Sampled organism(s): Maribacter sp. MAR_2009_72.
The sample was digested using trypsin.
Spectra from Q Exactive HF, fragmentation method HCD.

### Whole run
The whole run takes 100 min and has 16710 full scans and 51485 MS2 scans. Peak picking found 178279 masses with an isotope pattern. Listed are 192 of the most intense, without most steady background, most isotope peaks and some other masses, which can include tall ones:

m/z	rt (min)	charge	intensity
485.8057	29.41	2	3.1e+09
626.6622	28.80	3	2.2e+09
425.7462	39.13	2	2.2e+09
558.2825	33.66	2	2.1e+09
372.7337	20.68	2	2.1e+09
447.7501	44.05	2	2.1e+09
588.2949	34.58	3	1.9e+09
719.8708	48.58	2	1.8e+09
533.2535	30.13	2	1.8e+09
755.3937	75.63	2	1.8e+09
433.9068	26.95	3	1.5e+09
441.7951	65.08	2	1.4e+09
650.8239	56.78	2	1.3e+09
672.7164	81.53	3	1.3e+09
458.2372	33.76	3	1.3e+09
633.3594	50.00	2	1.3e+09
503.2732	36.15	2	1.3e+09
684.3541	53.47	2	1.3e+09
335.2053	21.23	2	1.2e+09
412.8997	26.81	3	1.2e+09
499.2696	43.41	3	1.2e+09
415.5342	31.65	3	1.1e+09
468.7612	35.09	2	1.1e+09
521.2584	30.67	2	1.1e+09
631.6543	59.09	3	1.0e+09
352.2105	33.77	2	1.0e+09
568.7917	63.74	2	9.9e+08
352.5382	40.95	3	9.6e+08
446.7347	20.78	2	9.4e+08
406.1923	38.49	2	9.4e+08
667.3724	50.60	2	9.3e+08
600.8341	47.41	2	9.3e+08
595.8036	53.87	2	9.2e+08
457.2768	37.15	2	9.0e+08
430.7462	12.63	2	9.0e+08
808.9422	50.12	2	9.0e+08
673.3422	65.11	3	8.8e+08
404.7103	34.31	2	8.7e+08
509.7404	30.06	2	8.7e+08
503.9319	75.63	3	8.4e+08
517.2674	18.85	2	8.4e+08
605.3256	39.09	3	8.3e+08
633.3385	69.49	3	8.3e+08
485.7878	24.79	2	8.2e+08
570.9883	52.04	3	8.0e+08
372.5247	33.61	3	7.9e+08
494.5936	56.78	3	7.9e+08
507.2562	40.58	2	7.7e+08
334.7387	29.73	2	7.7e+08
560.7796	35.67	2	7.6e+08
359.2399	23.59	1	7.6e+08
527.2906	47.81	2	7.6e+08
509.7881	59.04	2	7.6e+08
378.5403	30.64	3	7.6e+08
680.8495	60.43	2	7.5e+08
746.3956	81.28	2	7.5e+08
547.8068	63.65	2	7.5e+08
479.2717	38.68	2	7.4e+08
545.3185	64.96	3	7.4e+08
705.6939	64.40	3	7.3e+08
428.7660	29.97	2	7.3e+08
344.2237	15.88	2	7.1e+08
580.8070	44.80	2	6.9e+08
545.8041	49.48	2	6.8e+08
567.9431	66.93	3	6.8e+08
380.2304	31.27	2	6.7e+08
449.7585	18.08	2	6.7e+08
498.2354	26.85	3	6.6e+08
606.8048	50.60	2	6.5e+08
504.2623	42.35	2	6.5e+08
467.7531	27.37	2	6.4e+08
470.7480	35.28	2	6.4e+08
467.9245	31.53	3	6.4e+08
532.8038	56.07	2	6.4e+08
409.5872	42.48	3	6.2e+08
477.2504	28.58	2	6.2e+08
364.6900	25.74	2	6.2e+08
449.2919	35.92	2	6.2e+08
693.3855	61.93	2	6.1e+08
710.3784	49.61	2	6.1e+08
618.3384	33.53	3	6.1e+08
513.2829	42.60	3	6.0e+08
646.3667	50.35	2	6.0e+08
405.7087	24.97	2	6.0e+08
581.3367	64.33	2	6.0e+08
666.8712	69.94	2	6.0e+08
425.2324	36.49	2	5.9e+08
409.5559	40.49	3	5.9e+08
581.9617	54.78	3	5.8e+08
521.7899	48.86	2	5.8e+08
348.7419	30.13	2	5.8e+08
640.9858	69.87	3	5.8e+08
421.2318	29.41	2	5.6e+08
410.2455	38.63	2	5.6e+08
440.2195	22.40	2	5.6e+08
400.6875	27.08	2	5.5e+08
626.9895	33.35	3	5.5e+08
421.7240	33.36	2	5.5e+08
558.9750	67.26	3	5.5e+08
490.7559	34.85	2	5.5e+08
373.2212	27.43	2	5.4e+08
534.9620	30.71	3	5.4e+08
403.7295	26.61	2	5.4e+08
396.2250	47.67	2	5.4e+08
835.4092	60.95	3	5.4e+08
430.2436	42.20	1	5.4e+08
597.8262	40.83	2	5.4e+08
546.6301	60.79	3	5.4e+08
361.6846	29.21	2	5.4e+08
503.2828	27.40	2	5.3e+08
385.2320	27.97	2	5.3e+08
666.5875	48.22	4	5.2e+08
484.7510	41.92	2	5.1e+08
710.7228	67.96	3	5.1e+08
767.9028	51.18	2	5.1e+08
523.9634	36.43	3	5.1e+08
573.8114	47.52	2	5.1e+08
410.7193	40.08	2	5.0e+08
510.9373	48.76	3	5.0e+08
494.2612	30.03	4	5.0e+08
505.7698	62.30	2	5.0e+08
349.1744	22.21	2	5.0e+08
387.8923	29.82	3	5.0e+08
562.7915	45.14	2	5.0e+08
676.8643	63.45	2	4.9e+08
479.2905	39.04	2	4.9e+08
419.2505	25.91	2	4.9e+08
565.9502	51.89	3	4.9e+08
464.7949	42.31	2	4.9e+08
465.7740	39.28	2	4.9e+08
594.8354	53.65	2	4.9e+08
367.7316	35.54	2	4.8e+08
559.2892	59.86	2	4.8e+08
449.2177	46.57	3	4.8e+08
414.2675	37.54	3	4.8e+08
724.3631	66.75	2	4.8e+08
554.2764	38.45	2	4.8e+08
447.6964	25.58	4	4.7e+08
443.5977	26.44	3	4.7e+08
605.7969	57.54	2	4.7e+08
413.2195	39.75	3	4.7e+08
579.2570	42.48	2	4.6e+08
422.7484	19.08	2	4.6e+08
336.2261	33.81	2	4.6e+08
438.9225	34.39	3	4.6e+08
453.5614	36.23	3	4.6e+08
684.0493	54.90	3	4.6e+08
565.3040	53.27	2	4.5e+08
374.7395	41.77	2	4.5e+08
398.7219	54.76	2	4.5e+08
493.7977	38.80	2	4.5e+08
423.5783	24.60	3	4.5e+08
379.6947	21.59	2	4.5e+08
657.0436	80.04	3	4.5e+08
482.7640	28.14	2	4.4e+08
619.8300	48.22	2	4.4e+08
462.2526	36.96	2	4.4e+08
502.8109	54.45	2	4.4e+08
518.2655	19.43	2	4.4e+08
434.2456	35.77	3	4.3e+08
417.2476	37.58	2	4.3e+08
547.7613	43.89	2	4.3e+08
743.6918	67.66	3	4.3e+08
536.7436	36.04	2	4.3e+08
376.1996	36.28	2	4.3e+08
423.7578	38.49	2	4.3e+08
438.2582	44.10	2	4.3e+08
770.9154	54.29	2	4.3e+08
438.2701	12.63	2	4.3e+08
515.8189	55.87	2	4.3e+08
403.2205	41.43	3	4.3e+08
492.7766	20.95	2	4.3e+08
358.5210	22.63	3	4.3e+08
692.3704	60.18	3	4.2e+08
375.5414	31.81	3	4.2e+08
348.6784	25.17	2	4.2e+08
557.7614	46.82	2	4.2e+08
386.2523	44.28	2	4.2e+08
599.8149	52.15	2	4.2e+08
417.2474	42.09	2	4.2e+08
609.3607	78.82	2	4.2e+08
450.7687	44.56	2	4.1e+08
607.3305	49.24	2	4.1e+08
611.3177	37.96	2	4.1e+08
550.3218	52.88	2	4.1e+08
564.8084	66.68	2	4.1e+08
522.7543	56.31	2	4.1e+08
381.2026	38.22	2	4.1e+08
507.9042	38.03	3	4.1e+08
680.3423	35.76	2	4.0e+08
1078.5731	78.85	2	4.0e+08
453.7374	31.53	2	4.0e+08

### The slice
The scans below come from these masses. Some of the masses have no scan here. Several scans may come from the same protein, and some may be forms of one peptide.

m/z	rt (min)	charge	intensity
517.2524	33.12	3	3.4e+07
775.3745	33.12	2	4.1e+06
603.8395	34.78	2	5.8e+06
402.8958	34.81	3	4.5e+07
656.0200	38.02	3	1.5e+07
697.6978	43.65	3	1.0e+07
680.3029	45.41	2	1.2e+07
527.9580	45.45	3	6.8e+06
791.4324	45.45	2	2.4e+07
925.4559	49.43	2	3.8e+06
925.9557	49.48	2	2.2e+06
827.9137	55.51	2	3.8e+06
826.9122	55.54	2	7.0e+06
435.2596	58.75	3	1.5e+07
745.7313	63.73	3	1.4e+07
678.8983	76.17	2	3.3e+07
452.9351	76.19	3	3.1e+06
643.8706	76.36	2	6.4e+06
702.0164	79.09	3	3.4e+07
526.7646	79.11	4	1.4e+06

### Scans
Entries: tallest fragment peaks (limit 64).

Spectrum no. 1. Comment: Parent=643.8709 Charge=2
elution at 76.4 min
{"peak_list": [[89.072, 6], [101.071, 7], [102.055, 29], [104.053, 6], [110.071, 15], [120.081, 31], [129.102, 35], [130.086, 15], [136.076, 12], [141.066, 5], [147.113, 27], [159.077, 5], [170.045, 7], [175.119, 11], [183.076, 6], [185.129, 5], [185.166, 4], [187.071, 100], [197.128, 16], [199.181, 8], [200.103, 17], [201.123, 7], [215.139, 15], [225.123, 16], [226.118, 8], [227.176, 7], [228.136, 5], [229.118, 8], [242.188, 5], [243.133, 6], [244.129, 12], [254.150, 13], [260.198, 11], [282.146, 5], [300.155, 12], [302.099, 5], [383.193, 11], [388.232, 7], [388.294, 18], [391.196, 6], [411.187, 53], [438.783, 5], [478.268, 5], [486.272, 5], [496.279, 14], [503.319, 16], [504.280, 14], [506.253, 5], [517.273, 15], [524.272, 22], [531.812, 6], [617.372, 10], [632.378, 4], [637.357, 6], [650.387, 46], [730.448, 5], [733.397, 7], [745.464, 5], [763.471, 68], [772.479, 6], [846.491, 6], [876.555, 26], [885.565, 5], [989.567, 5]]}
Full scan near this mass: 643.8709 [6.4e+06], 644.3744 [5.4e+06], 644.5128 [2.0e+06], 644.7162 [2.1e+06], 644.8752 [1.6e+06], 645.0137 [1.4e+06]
Ions assigned: y1 147.113, y2 260.198, y3 388.294, y4 503.319, y5 650.387, y6 763.471, y7 876.555, y7²⁺ 438.783, y9²⁺ 531.812, b2 225.123, b3 282.146, b4 411.187, b5 524.272, b6 637.357, y1-H2O 129.102, y1-NH3 130.086, y2-H2O 242.188, y5-H2O 632.378, y6-H2O 745.464, a2 197.128, a3 254.150, a4 383.193, a5 496.279, internal GE-CO 159.077, internal GE 187.071, internal IL-CO 199.181, internal EI-CO 215.139, internal IL 227.176, internal EI 243.133, internal DK 244.129, internal LGE 300.155, internal FDK 391.196, internal LFDK 504.280, imm(Q) 101.071, imm(E) 102.055, imm(F) 120.081
Match: (-17.03)-QLGEILFDKLK - confident

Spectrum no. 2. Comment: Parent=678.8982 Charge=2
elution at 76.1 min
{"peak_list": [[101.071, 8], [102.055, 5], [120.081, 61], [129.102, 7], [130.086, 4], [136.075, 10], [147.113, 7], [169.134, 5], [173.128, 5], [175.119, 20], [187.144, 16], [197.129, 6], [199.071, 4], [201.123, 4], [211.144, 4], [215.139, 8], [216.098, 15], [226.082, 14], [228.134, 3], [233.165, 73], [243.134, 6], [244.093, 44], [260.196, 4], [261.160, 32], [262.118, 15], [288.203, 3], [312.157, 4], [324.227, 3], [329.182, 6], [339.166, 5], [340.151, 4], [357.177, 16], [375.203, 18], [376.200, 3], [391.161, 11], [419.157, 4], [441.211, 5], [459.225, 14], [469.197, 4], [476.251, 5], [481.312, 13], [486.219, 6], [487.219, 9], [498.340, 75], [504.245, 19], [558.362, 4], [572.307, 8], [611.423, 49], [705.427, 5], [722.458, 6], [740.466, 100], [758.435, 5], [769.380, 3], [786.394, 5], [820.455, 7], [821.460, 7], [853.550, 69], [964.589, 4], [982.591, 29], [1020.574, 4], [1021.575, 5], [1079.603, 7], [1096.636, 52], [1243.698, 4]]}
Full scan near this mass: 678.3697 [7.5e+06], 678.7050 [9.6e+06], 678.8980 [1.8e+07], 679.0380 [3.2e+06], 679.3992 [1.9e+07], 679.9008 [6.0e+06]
Ions assigned: y1 175.119, y2 288.203, y4 498.340, y5 611.423, y6 740.466, y7 853.550, y9 1096.636, y10 1243.698, b2 261.160, b4 504.245, y4-NH3 481.312, y6-H2O 722.458, y9-NH3 1079.603, b4-NH3 487.219, a2 233.165, a4 476.251, internal IP 211.144, internal QD-CO 216.098, internal IE 243.134, internal QD 244.093, internal IPL 324.227, internal QDI 357.177, internal FQD 391.161, internal QDIE 486.219, imm(Q) 101.071, imm(E) 102.055, imm(F) 120.081
Match: LFQDIEIPLLR - confident
Probable second peptide in the scan: TLNTLNEVQSLDFGQLLK/3 at m/z 678.37, with y1 147.113, b2 215.139, y2 260.196, b3 329.182, y5 558.362, y6 705.427, b7 786.394, y7 820.455, y9 1020.574

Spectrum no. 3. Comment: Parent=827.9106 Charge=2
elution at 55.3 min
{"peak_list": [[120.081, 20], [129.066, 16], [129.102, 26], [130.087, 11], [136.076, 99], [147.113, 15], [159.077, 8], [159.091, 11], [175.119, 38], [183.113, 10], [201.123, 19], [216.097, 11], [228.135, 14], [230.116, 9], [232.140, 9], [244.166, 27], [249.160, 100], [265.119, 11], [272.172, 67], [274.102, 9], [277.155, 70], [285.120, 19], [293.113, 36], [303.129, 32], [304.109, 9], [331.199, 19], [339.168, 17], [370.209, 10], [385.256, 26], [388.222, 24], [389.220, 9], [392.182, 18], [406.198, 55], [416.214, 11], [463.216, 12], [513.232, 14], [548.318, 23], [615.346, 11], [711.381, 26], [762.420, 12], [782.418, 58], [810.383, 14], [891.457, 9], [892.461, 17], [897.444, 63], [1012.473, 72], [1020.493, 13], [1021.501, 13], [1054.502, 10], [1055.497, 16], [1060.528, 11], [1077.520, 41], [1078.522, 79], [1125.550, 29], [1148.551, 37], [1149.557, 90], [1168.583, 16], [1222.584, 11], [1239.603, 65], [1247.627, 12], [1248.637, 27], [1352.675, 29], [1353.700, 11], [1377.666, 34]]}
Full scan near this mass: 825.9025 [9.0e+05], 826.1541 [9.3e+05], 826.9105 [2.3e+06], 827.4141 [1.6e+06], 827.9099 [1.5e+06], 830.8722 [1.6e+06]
Ions assigned: y1 147.113, y2 244.166, y3 331.199, y4 388.222, y6 615.346, y7 762.420, y8 891.457, y9 1020.493, y10 1077.520, y11 1148.551, y12 1247.627, b2 277.155, b3 406.198, y1-H2O 129.102, y1-NH3 130.087, y4-H2O 370.209, a2 249.160, internal VAG 228.135, internal YEV 392.182, internal YEVA 463.216, imm(F) 120.081, imm(Y) 136.076, y8 iso1 892.461, y9 iso1 1021.501, y10 iso1 1078.522, y11 iso1 1149.557, y12 iso1 1248.637
Match: IYEVAGEEFNIGSPK at M+2 - confident

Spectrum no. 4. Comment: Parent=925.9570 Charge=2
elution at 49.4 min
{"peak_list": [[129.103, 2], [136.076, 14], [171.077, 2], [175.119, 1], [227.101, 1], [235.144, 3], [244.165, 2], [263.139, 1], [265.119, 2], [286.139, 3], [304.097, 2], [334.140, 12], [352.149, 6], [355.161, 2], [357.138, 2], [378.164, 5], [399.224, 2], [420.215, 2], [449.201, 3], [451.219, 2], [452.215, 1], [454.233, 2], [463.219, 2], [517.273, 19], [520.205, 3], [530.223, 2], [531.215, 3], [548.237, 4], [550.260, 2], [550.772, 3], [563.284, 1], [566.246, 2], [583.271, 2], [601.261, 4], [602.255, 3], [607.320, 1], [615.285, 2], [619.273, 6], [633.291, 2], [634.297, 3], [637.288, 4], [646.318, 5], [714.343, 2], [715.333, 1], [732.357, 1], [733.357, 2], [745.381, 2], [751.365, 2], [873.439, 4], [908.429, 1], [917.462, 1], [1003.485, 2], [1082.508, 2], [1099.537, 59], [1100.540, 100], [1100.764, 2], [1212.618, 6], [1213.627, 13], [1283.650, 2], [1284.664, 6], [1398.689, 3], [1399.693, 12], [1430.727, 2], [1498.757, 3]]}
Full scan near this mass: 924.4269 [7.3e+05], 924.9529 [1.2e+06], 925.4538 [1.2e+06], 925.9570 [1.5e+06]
Ions assigned: y1 175.119, y4 420.215, y5 517.273, y6 646.318, y7 745.381, y8 873.439, y10 1099.537, y11 1212.618, y12 1283.650, y13 1398.689, b3 352.149, b4 451.219, b5 566.246, b6 637.288, y10-NH3 1082.508, b2-H2O 171.077, b3-H2O 334.140, b5-H2O 548.237, b6-H2O 619.273, b7-H2O 732.357, internal PE 227.101, internal YV-CO 235.144, internal YV 263.139, internal TY 265.119, internal VDA 286.139, internal PEQ 355.161, internal YVD 378.164, internal VDAL 399.224, internal YVDA 449.201, internal PEQV 454.233, internal PEQVE 583.271, imm(Y) 136.076, b7-H2O iso1 733.357, y10 iso1 1100.540, y11 iso1 1213.627, y12 iso1 1284.664, y13 iso1 1399.693
Match: STYVDALPEQVEPSTGR at M+2 - confident

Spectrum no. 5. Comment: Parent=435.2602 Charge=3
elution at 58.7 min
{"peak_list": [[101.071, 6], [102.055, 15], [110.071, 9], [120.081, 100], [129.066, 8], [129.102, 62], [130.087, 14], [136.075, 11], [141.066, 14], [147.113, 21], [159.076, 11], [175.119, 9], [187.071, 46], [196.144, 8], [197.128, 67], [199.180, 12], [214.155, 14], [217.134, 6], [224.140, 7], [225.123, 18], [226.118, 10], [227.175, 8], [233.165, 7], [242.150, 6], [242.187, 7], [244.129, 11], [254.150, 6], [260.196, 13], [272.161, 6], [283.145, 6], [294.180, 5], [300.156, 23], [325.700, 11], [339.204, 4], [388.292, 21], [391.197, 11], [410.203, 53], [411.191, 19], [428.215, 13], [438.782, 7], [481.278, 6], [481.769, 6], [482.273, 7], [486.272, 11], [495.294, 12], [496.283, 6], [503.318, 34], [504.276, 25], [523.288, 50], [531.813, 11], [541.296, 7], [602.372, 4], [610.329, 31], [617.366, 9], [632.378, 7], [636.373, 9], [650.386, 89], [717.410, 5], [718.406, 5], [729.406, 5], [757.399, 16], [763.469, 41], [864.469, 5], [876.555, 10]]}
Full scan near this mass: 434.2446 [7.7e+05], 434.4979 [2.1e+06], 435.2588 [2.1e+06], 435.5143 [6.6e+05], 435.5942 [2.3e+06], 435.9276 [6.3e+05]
Relative to scan 1, this peptide measures about 17.03 Da heavier. Recurring here: that scan's y2, y3, y4, y5, y6, y7, y7²⁺ and y9²⁺. Shifted by that mass: that scan's b2 to 242.150, b4 to 428.215, b5 to 541.296.
Ions assigned: y1 147.113, y2 260.196, y3 388.292, y4 503.318, y5 650.386, y5²⁺ 325.700, y6 763.469, y7 876.555, y7²⁺ 438.782, y9²⁺ 531.813, b2 242.150, b4 428.215, b5 541.296, y1-H2O 129.102, y1-NH3 130.087, y2-H2O 242.187, y5-H2O 632.378, b2-H2O 224.140, b2-NH3 225.123, b4-H2O 410.203, b4-NH3 411.191, b5-H2O 523.288, b6-H2O 636.373, a1 101.071, a2 214.155, internal GE-CO 159.076, internal GE 187.071, internal IL-CO 199.180, internal IL 227.175, internal DK 244.129, internal LGE 300.156, internal FDK 391.197, imm(E) 102.055, imm(F) 120.081
Match: QLGEILFDKLK - confident

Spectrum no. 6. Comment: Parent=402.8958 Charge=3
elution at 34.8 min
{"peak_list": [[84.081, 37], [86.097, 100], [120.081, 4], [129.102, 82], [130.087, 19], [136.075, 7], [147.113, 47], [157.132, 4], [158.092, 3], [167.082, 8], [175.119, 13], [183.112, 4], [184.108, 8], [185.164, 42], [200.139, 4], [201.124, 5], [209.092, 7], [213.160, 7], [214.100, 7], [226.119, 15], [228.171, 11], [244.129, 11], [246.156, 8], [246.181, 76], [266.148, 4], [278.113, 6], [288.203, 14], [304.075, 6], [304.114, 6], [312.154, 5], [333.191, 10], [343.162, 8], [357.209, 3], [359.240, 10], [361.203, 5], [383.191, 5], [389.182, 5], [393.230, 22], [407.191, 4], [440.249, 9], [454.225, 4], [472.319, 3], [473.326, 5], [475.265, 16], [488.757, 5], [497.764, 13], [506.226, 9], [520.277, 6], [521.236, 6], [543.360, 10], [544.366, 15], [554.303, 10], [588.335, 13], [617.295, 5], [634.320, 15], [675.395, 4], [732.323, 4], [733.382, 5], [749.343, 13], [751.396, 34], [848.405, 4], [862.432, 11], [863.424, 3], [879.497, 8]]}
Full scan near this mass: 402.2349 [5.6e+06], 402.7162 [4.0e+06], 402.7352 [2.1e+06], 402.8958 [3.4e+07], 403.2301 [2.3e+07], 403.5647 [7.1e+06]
Ions assigned: y1 147.113, y2 246.181, y3 361.203, y5 588.335, y6 751.396, y7 879.497, y7²⁺ 440.249, y8²⁺ 497.764, y9²⁺ 554.303, b2 213.160, b6 733.382, y1-H2O 129.102, y1-NH3 130.087, y2-H2O 228.171, y8-H2O²⁺ 488.757, a2 185.164, internal DK 244.129, internal YN 278.113, internal NID 343.162, internal DKY 407.191, internal YNID 506.226, internal LDKY 520.277, internal DKYN 521.236, imm(K-NH3) 84.081, imm(L/I) 86.097, imm(Y) 136.075
Match: VLDKYNIDVK - confident

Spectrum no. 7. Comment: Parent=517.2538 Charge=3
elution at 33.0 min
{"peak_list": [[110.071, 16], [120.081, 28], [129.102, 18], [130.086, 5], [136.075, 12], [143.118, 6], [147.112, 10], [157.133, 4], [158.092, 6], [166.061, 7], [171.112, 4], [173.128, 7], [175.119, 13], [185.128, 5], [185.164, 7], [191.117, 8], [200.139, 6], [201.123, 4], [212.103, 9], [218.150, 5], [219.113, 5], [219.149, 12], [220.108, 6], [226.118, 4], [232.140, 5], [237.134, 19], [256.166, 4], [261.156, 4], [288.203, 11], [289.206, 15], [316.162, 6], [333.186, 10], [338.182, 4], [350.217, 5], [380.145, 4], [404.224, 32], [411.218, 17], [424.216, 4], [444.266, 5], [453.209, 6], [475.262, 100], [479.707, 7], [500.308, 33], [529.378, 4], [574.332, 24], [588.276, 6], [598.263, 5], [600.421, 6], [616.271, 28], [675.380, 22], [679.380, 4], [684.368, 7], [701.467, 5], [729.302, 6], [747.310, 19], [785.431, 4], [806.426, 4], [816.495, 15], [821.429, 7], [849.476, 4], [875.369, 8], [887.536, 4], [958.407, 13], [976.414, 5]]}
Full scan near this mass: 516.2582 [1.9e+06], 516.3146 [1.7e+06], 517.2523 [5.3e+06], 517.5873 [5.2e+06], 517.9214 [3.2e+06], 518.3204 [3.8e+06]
Ions assigned: y1 175.119, y2 232.140, y3 333.186, y4 404.224, y5 475.262, y6 574.332, y7 675.380, b2 237.134, b3 338.182, b4 453.209, b5 616.271, b6 747.310, b7 875.369, b8 976.414, y1-NH3 158.092, y3-NH3 316.162, y8-H2O 785.431, b5-H2O 598.263, b6-H2O 729.302, b8-H2O 958.407, b8-H2O²⁺ 479.707, a5 588.276, internal VA-CO 143.118, internal VA 171.112, internal TV-CO 173.128, internal TV 201.123, internal TDY 380.145, imm(H) 110.071, imm(Y) 136.075
Match: VHTDYMQTVAATGR - confident

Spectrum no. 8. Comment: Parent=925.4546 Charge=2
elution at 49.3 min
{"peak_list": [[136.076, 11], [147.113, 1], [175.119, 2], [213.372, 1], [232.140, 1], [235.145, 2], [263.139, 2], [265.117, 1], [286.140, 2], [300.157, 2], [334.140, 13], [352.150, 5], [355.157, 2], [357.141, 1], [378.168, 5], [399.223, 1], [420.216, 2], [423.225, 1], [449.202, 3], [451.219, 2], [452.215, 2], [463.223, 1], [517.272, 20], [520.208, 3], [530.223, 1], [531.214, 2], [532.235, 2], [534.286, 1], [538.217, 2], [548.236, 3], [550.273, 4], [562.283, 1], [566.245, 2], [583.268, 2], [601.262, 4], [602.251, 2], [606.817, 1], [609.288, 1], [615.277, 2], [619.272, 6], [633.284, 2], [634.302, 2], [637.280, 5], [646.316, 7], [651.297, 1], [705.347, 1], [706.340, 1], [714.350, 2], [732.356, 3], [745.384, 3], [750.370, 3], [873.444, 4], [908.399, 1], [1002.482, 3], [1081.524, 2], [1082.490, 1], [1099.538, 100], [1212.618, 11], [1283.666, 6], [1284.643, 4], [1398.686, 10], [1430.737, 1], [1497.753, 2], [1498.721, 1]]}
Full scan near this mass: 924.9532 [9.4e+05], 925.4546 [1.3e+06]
Ions assigned: y1 175.119, y2 232.140, y4 420.216, y5 517.272, y6 646.316, y7 745.384, y8 873.444, y9 1002.482, y10 1099.538, y10²⁺ 550.273, y11 1212.618, y11²⁺ 606.817, y12 1283.666, y13 1398.686, y14 1497.753, b3 352.150, b4 451.219, b5 566.245, b6 637.280, b7 750.370, y10-H2O 1081.524, b3-H2O 334.140, b5-H2O 548.236, b6-H2O 619.272, b7-H2O 732.356, a4 423.225, a6 609.288, internal YV-CO 235.145, internal YV 263.139, internal TY 265.117, internal VDA 286.140, internal DAL 300.157, internal YVD 378.168, internal VDAL 399.223, internal YVDA 449.202, internal PEQVE 583.268, imm(Y) 136.076
Match: STYVDALPEQVEPSTGR at M+1 - confident

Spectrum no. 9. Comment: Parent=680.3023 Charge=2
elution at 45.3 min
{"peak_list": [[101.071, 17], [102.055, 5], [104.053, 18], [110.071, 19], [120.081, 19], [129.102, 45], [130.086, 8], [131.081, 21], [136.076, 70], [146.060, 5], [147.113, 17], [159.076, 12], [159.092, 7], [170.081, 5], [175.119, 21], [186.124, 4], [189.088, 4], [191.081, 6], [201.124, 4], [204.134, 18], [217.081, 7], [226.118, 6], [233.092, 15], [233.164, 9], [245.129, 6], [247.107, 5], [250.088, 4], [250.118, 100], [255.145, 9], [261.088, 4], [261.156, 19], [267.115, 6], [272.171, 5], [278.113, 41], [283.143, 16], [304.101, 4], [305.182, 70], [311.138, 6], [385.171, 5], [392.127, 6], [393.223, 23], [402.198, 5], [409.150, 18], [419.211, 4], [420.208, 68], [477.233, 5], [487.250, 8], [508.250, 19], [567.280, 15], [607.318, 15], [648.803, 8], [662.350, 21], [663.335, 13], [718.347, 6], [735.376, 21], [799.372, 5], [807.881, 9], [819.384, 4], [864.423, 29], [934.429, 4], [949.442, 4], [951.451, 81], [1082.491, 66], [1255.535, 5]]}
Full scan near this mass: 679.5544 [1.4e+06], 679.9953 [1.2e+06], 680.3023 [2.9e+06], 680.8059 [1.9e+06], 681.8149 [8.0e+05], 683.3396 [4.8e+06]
Ions assigned: y1 175.119, y3 393.223, y4 508.250, y5 607.318, y6 735.376, y7 864.423, y8 951.451, y9 1082.491, b2 278.113, b3 409.150, y6-NH3 718.347, y8-NH3 934.429, b2-NH3 261.088, b3-NH3 392.127, a2 250.118, internal SE-CO 189.088, internal SE 217.081, imm(Q) 101.071, imm(E) 102.055, imm(M) 104.053, imm(F) 120.081, imm(Y) 136.076
Match: NYMSEQVDFAR - confident

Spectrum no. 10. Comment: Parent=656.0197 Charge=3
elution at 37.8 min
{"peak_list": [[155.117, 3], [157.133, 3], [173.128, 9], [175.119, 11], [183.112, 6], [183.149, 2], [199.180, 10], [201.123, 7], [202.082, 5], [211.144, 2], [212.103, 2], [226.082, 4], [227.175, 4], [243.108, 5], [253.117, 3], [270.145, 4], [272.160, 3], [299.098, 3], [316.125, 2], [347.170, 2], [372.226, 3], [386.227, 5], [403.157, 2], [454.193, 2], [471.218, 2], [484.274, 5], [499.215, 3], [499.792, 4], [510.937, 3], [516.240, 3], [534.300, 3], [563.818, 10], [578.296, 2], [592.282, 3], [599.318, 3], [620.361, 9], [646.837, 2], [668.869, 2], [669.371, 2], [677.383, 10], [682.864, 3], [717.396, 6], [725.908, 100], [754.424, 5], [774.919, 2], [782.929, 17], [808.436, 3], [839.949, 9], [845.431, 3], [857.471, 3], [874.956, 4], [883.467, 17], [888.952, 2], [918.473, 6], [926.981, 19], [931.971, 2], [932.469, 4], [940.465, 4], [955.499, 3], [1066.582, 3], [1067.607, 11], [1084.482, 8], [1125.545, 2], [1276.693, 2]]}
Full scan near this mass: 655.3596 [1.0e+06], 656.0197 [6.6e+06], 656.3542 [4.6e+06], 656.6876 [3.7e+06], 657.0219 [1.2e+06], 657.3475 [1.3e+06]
Ions assigned: y1 175.119, y6²⁺ 386.227, y8²⁺ 499.792, y9²⁺ 563.818, y10²⁺ 620.361, y11²⁺ 677.383, y12²⁺ 725.908, y13²⁺ 782.929, y14²⁺ 839.949, y15²⁺ 883.467, y16²⁺ 926.981, b2 201.123, b5 516.240, y6-NH3 754.424, y11-NH3²⁺ 668.869, y12-NH3²⁺ 717.396, y15-NH3²⁺ 874.956, y16-NH3²⁺ 918.473, b2-H2O 183.112, b3-H2O 270.145, b5-NH3 499.215, a2 173.128, internal IP-CO 183.149, internal SN 202.082, internal IP 211.144, internal NP 212.103, internal QN 243.108, internal SNN 316.125, internal SSNN 403.157, y11-NH3²⁺ iso1 669.371
Match: LSSNNPNLQNIPIRTER - confident

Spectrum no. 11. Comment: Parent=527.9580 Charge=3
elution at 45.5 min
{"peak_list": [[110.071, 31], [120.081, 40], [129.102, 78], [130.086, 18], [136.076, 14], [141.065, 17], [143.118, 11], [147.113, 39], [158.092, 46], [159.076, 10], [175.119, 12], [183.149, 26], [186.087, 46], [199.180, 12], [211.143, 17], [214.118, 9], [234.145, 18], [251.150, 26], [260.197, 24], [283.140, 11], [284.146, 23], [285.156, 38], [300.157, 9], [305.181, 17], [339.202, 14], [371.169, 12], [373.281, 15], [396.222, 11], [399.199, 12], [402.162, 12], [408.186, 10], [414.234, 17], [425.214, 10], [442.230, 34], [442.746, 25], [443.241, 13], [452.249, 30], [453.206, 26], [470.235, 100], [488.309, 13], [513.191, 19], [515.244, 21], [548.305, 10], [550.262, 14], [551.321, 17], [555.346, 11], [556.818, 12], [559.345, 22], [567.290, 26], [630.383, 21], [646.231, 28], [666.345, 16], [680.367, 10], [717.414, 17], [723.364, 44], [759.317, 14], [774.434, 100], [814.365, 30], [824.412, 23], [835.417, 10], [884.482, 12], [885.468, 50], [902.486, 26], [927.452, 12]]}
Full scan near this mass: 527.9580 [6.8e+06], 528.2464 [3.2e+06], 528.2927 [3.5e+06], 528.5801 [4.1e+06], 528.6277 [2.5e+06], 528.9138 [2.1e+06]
Ions assigned: y1 147.113, y2 260.197, y3 373.281, y4 488.309, y5 559.345, y6 630.383, y7 717.414, y8 774.434, y9 902.486, y11²⁺ 556.818, b2 186.087, b3 285.156, b4 399.199, b5 470.235, b6 567.290, b7 680.367, y1-H2O 129.102, y1-NH3 130.086, y9-H2O 884.482, y9-NH3 885.468, y9-H2O²⁺ 442.746, y9-NH3²⁺ 443.241, y11-NH3²⁺ 548.305, b5-NH3 453.206, b6-NH3 550.262, a2 158.092, internal SA-H2O 141.065, internal SA 159.076, internal PI-CO 183.149, internal PI 211.143, internal VN 214.118, internal NAP 283.140, internal ADI 300.157, internal PIQ 339.202, internal NAPI 396.222
Match: NAVNAPIQGSAADIIK - confident

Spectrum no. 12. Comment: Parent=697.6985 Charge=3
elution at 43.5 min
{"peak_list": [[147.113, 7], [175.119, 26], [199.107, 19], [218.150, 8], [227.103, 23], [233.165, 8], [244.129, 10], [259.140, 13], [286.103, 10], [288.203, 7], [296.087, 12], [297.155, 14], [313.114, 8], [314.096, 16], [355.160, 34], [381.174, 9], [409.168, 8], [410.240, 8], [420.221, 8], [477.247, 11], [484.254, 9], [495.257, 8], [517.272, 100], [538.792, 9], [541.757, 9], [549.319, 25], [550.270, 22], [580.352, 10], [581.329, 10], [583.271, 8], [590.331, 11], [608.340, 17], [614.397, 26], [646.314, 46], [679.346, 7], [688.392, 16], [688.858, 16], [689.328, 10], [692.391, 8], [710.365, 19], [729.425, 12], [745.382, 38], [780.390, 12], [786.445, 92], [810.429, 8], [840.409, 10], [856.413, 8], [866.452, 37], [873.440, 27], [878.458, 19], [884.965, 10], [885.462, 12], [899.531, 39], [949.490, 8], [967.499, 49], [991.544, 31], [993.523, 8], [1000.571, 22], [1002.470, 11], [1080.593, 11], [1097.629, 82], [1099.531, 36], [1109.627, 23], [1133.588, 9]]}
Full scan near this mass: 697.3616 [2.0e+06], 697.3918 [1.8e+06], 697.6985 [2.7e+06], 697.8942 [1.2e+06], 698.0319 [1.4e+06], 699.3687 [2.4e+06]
Ions assigned: y1 175.119, y4 420.221, y5 517.272, y5²⁺ 259.140, y6 646.314, y7 745.382, y8 873.440, y9 1002.470, y10 1099.531, y10²⁺ 550.270, b6 692.391, b8 878.458, b9 991.544, y8-NH3 856.413, y10-NH3²⁺ 541.757, b18-H2O²⁺ 949.490, internal PEQ 355.160, internal PEQVE 583.271
Match: LKSTYVDALPEQVEPSTGR at M+1 - confident

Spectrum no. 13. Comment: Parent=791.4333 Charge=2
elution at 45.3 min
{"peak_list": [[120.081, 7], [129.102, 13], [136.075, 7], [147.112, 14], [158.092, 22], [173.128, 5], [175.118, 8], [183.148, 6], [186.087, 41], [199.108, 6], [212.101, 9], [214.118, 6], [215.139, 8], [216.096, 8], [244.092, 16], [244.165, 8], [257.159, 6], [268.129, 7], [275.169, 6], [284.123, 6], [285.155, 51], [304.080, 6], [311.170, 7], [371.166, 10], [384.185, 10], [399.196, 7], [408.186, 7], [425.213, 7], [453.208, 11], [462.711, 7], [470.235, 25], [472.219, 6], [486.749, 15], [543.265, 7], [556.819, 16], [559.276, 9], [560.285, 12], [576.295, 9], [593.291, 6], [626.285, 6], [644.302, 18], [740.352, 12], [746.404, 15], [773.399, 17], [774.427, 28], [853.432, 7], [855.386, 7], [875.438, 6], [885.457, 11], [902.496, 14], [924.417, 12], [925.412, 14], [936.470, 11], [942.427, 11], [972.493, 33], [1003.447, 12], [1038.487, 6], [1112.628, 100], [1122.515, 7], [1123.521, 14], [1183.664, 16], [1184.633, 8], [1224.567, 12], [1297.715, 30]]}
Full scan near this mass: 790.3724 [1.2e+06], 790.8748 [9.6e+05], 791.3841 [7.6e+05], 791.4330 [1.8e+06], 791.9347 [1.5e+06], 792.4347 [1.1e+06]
Same neutral mass as scan 11, in a different charge state and at about the same time. The peaks in common include scan 11's b2, b3, b4, b5, y1, y8, y9 and y11²⁺.
Ions assigned: y1 147.112, y8 774.427, y9 902.496, y11 1112.628, y11²⁺ 556.819, y12 1183.664, y13 1297.715, b2 186.087, b3 285.155, b4 399.196, b5 470.235, y1-H2O 129.102, y9-NH3 885.457, b3-NH3 268.129, b5-NH3 453.208, a2 158.092, a3 257.159, internal VN 214.118, internal GSA 216.096
Match: NAVNAPIQGSAADIIK - probable

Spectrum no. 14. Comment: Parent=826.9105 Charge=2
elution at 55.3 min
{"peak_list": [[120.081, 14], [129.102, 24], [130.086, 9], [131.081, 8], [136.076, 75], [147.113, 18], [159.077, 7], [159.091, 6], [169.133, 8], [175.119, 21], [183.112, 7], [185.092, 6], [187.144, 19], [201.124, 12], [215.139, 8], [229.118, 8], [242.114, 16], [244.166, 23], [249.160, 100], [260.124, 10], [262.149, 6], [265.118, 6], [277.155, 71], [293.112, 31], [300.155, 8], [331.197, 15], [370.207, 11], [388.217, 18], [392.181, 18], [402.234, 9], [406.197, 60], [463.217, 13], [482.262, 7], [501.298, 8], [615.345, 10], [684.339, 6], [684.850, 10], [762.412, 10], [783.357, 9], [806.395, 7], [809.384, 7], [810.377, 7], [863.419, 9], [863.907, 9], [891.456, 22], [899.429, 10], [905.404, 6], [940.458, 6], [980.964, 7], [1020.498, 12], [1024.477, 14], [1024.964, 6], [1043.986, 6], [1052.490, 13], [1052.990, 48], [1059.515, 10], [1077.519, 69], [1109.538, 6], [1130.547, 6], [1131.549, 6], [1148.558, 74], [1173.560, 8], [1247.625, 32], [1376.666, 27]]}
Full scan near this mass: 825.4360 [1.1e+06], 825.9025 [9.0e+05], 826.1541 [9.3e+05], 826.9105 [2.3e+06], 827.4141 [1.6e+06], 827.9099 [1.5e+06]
Ions assigned: y1 147.113, y2 244.166, y3 331.197, y4 388.217, y5 501.298, y6 615.345, y7 762.412, y8 891.456, y9 1020.498, y10 1077.519, y11 1148.558, y12 1247.625, y13 1376.666, b2 277.155, b3 406.197, y1-H2O 129.102, y1-NH3 130.086, y4-H2O 370.207, y10-H2O 1059.515, y11-H2O 1130.547, a2 249.160, internal SP 185.092, internal EV-CO 201.124, internal EV 229.118, internal GSP 242.114, internal YE-CO 265.118, internal YE 293.112, internal EVA 300.155, internal YEV 392.181, internal YEVA 463.217, imm(F) 120.081, imm(Y) 136.076, y11-H2O iso1 1131.549
Match: IYEVAGEEFNIGSPK - confident

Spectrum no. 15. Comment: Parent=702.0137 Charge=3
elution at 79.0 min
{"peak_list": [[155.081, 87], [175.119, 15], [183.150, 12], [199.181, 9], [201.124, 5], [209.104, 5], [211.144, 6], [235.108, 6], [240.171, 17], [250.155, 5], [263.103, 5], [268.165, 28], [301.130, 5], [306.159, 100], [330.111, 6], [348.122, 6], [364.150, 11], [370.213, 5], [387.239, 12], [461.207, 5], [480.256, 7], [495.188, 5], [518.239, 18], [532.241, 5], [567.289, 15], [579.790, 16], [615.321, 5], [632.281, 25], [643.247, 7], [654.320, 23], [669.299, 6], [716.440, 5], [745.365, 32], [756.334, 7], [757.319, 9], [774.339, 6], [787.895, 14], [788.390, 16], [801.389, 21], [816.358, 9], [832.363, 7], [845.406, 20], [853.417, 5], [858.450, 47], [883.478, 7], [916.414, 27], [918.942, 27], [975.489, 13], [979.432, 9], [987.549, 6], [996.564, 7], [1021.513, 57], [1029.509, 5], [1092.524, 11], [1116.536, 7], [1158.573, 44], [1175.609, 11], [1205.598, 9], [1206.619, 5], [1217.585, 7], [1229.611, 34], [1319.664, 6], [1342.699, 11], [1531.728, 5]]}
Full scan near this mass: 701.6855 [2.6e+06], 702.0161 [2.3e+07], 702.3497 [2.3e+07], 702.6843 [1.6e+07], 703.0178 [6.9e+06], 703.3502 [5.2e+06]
Ions assigned: y1 175.119, y2 306.159, y4 518.239, y5 632.281, y6 745.365, y7 858.450, y8 1021.513, y9 1158.573, y9²⁺ 579.790, y10 1229.611, y11 1342.699, y13²⁺ 787.895, y14²⁺ 845.406, y15²⁺ 918.942, y16²⁺ 975.489, b2 155.081, b3 268.165, b3-H2O 250.155, a3 240.171, internal PL-CO 183.150, internal AH 209.104, internal PL 211.144, internal FD-CO 235.108, internal FD 263.103, internal HY 301.130, internal DTM-H2O 330.111, internal DTM 348.122, internal FDT 364.150, internal DTML 461.207, internal FDTM 495.188, y13²⁺ iso1 788.390
Match: GPLFDTMLAHYLINPDMR - confident

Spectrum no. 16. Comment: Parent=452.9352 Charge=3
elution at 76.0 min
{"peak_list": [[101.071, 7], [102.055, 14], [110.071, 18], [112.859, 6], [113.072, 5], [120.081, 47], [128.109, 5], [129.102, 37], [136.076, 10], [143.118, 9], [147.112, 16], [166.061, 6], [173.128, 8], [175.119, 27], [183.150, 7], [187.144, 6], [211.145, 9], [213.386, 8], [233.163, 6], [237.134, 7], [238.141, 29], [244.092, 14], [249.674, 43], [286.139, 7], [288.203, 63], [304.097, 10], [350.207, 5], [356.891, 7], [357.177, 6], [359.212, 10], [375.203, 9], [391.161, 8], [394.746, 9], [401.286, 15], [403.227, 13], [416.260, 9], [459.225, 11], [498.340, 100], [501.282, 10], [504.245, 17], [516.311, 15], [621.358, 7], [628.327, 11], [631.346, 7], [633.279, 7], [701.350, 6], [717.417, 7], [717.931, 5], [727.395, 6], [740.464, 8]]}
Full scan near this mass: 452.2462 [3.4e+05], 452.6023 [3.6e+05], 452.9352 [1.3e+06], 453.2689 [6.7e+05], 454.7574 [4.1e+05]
The same neutral mass as scan 2, at another charge and at about the same time. Recurring here: that scan's b4, y1, y2, y4 and y6.
Ions assigned: y1 175.119, y2 288.203, y3 401.286, y4 498.340, y4²⁺ 249.674, y6 740.464, b4 504.245, a2 233.163, internal IP-CO 183.150, internal IP 211.145, internal QD 244.092, internal QDI 357.177, internal FQD 391.161, imm(Q) 101.071, imm(E) 102.055, imm(F) 120.081
Match: LFQDIEIPLLR - confident

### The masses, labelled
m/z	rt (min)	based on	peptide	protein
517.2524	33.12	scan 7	VHTDYMQTVAATGR	polA
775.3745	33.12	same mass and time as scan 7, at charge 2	VHTDYMQTVAATGR	polA
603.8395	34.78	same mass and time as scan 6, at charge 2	VLDKYNIDVK	polA
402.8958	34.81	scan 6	VLDKYNIDVK	polA
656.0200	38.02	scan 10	LSSNNPNLQNIPIRTER	polA
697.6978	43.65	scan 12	LKSTYVDALPEQVEPSTGR at M+1	polA
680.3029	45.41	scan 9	NYMSEQVDFAR	polA
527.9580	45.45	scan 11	NAVNAPIQGSAADIIK	polA
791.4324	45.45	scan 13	NAVNAPIQGSAADIIK	polA
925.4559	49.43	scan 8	STYVDALPEQVEPSTGR at M+1	polA
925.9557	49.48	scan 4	STYVDALPEQVEPSTGR at M+2	polA
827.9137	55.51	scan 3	IYEVAGEEFNIGSPK at M+2	polA
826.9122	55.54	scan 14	IYEVAGEEFNIGSPK	polA
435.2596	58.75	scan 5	QLGEILFDKLK	polA
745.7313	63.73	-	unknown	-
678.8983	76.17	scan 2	LFQDIEIPLLR	polA
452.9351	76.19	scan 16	LFQDIEIPLLR	polA
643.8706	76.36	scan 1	(-17.03)-QLGEILFDKLK	polA
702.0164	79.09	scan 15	GPLFDTMLAHYLINPDMR	polA
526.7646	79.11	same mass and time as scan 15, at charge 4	GPLFDTMLAHYLINPDMR	polA

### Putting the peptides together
- Scans 1, 2, 3, 4, 5, 6, 7, 8, 9, 10, 11, 12, 13, 14, 15 and 16: 11 peptides of DNA polymerase I (polA, A0A1H4MRN5, Maribacter dokdonensis). These scans cover residues 442-469, 539-549, 584-609, 651-700, 816-826 and 858-873 of its 944 residues.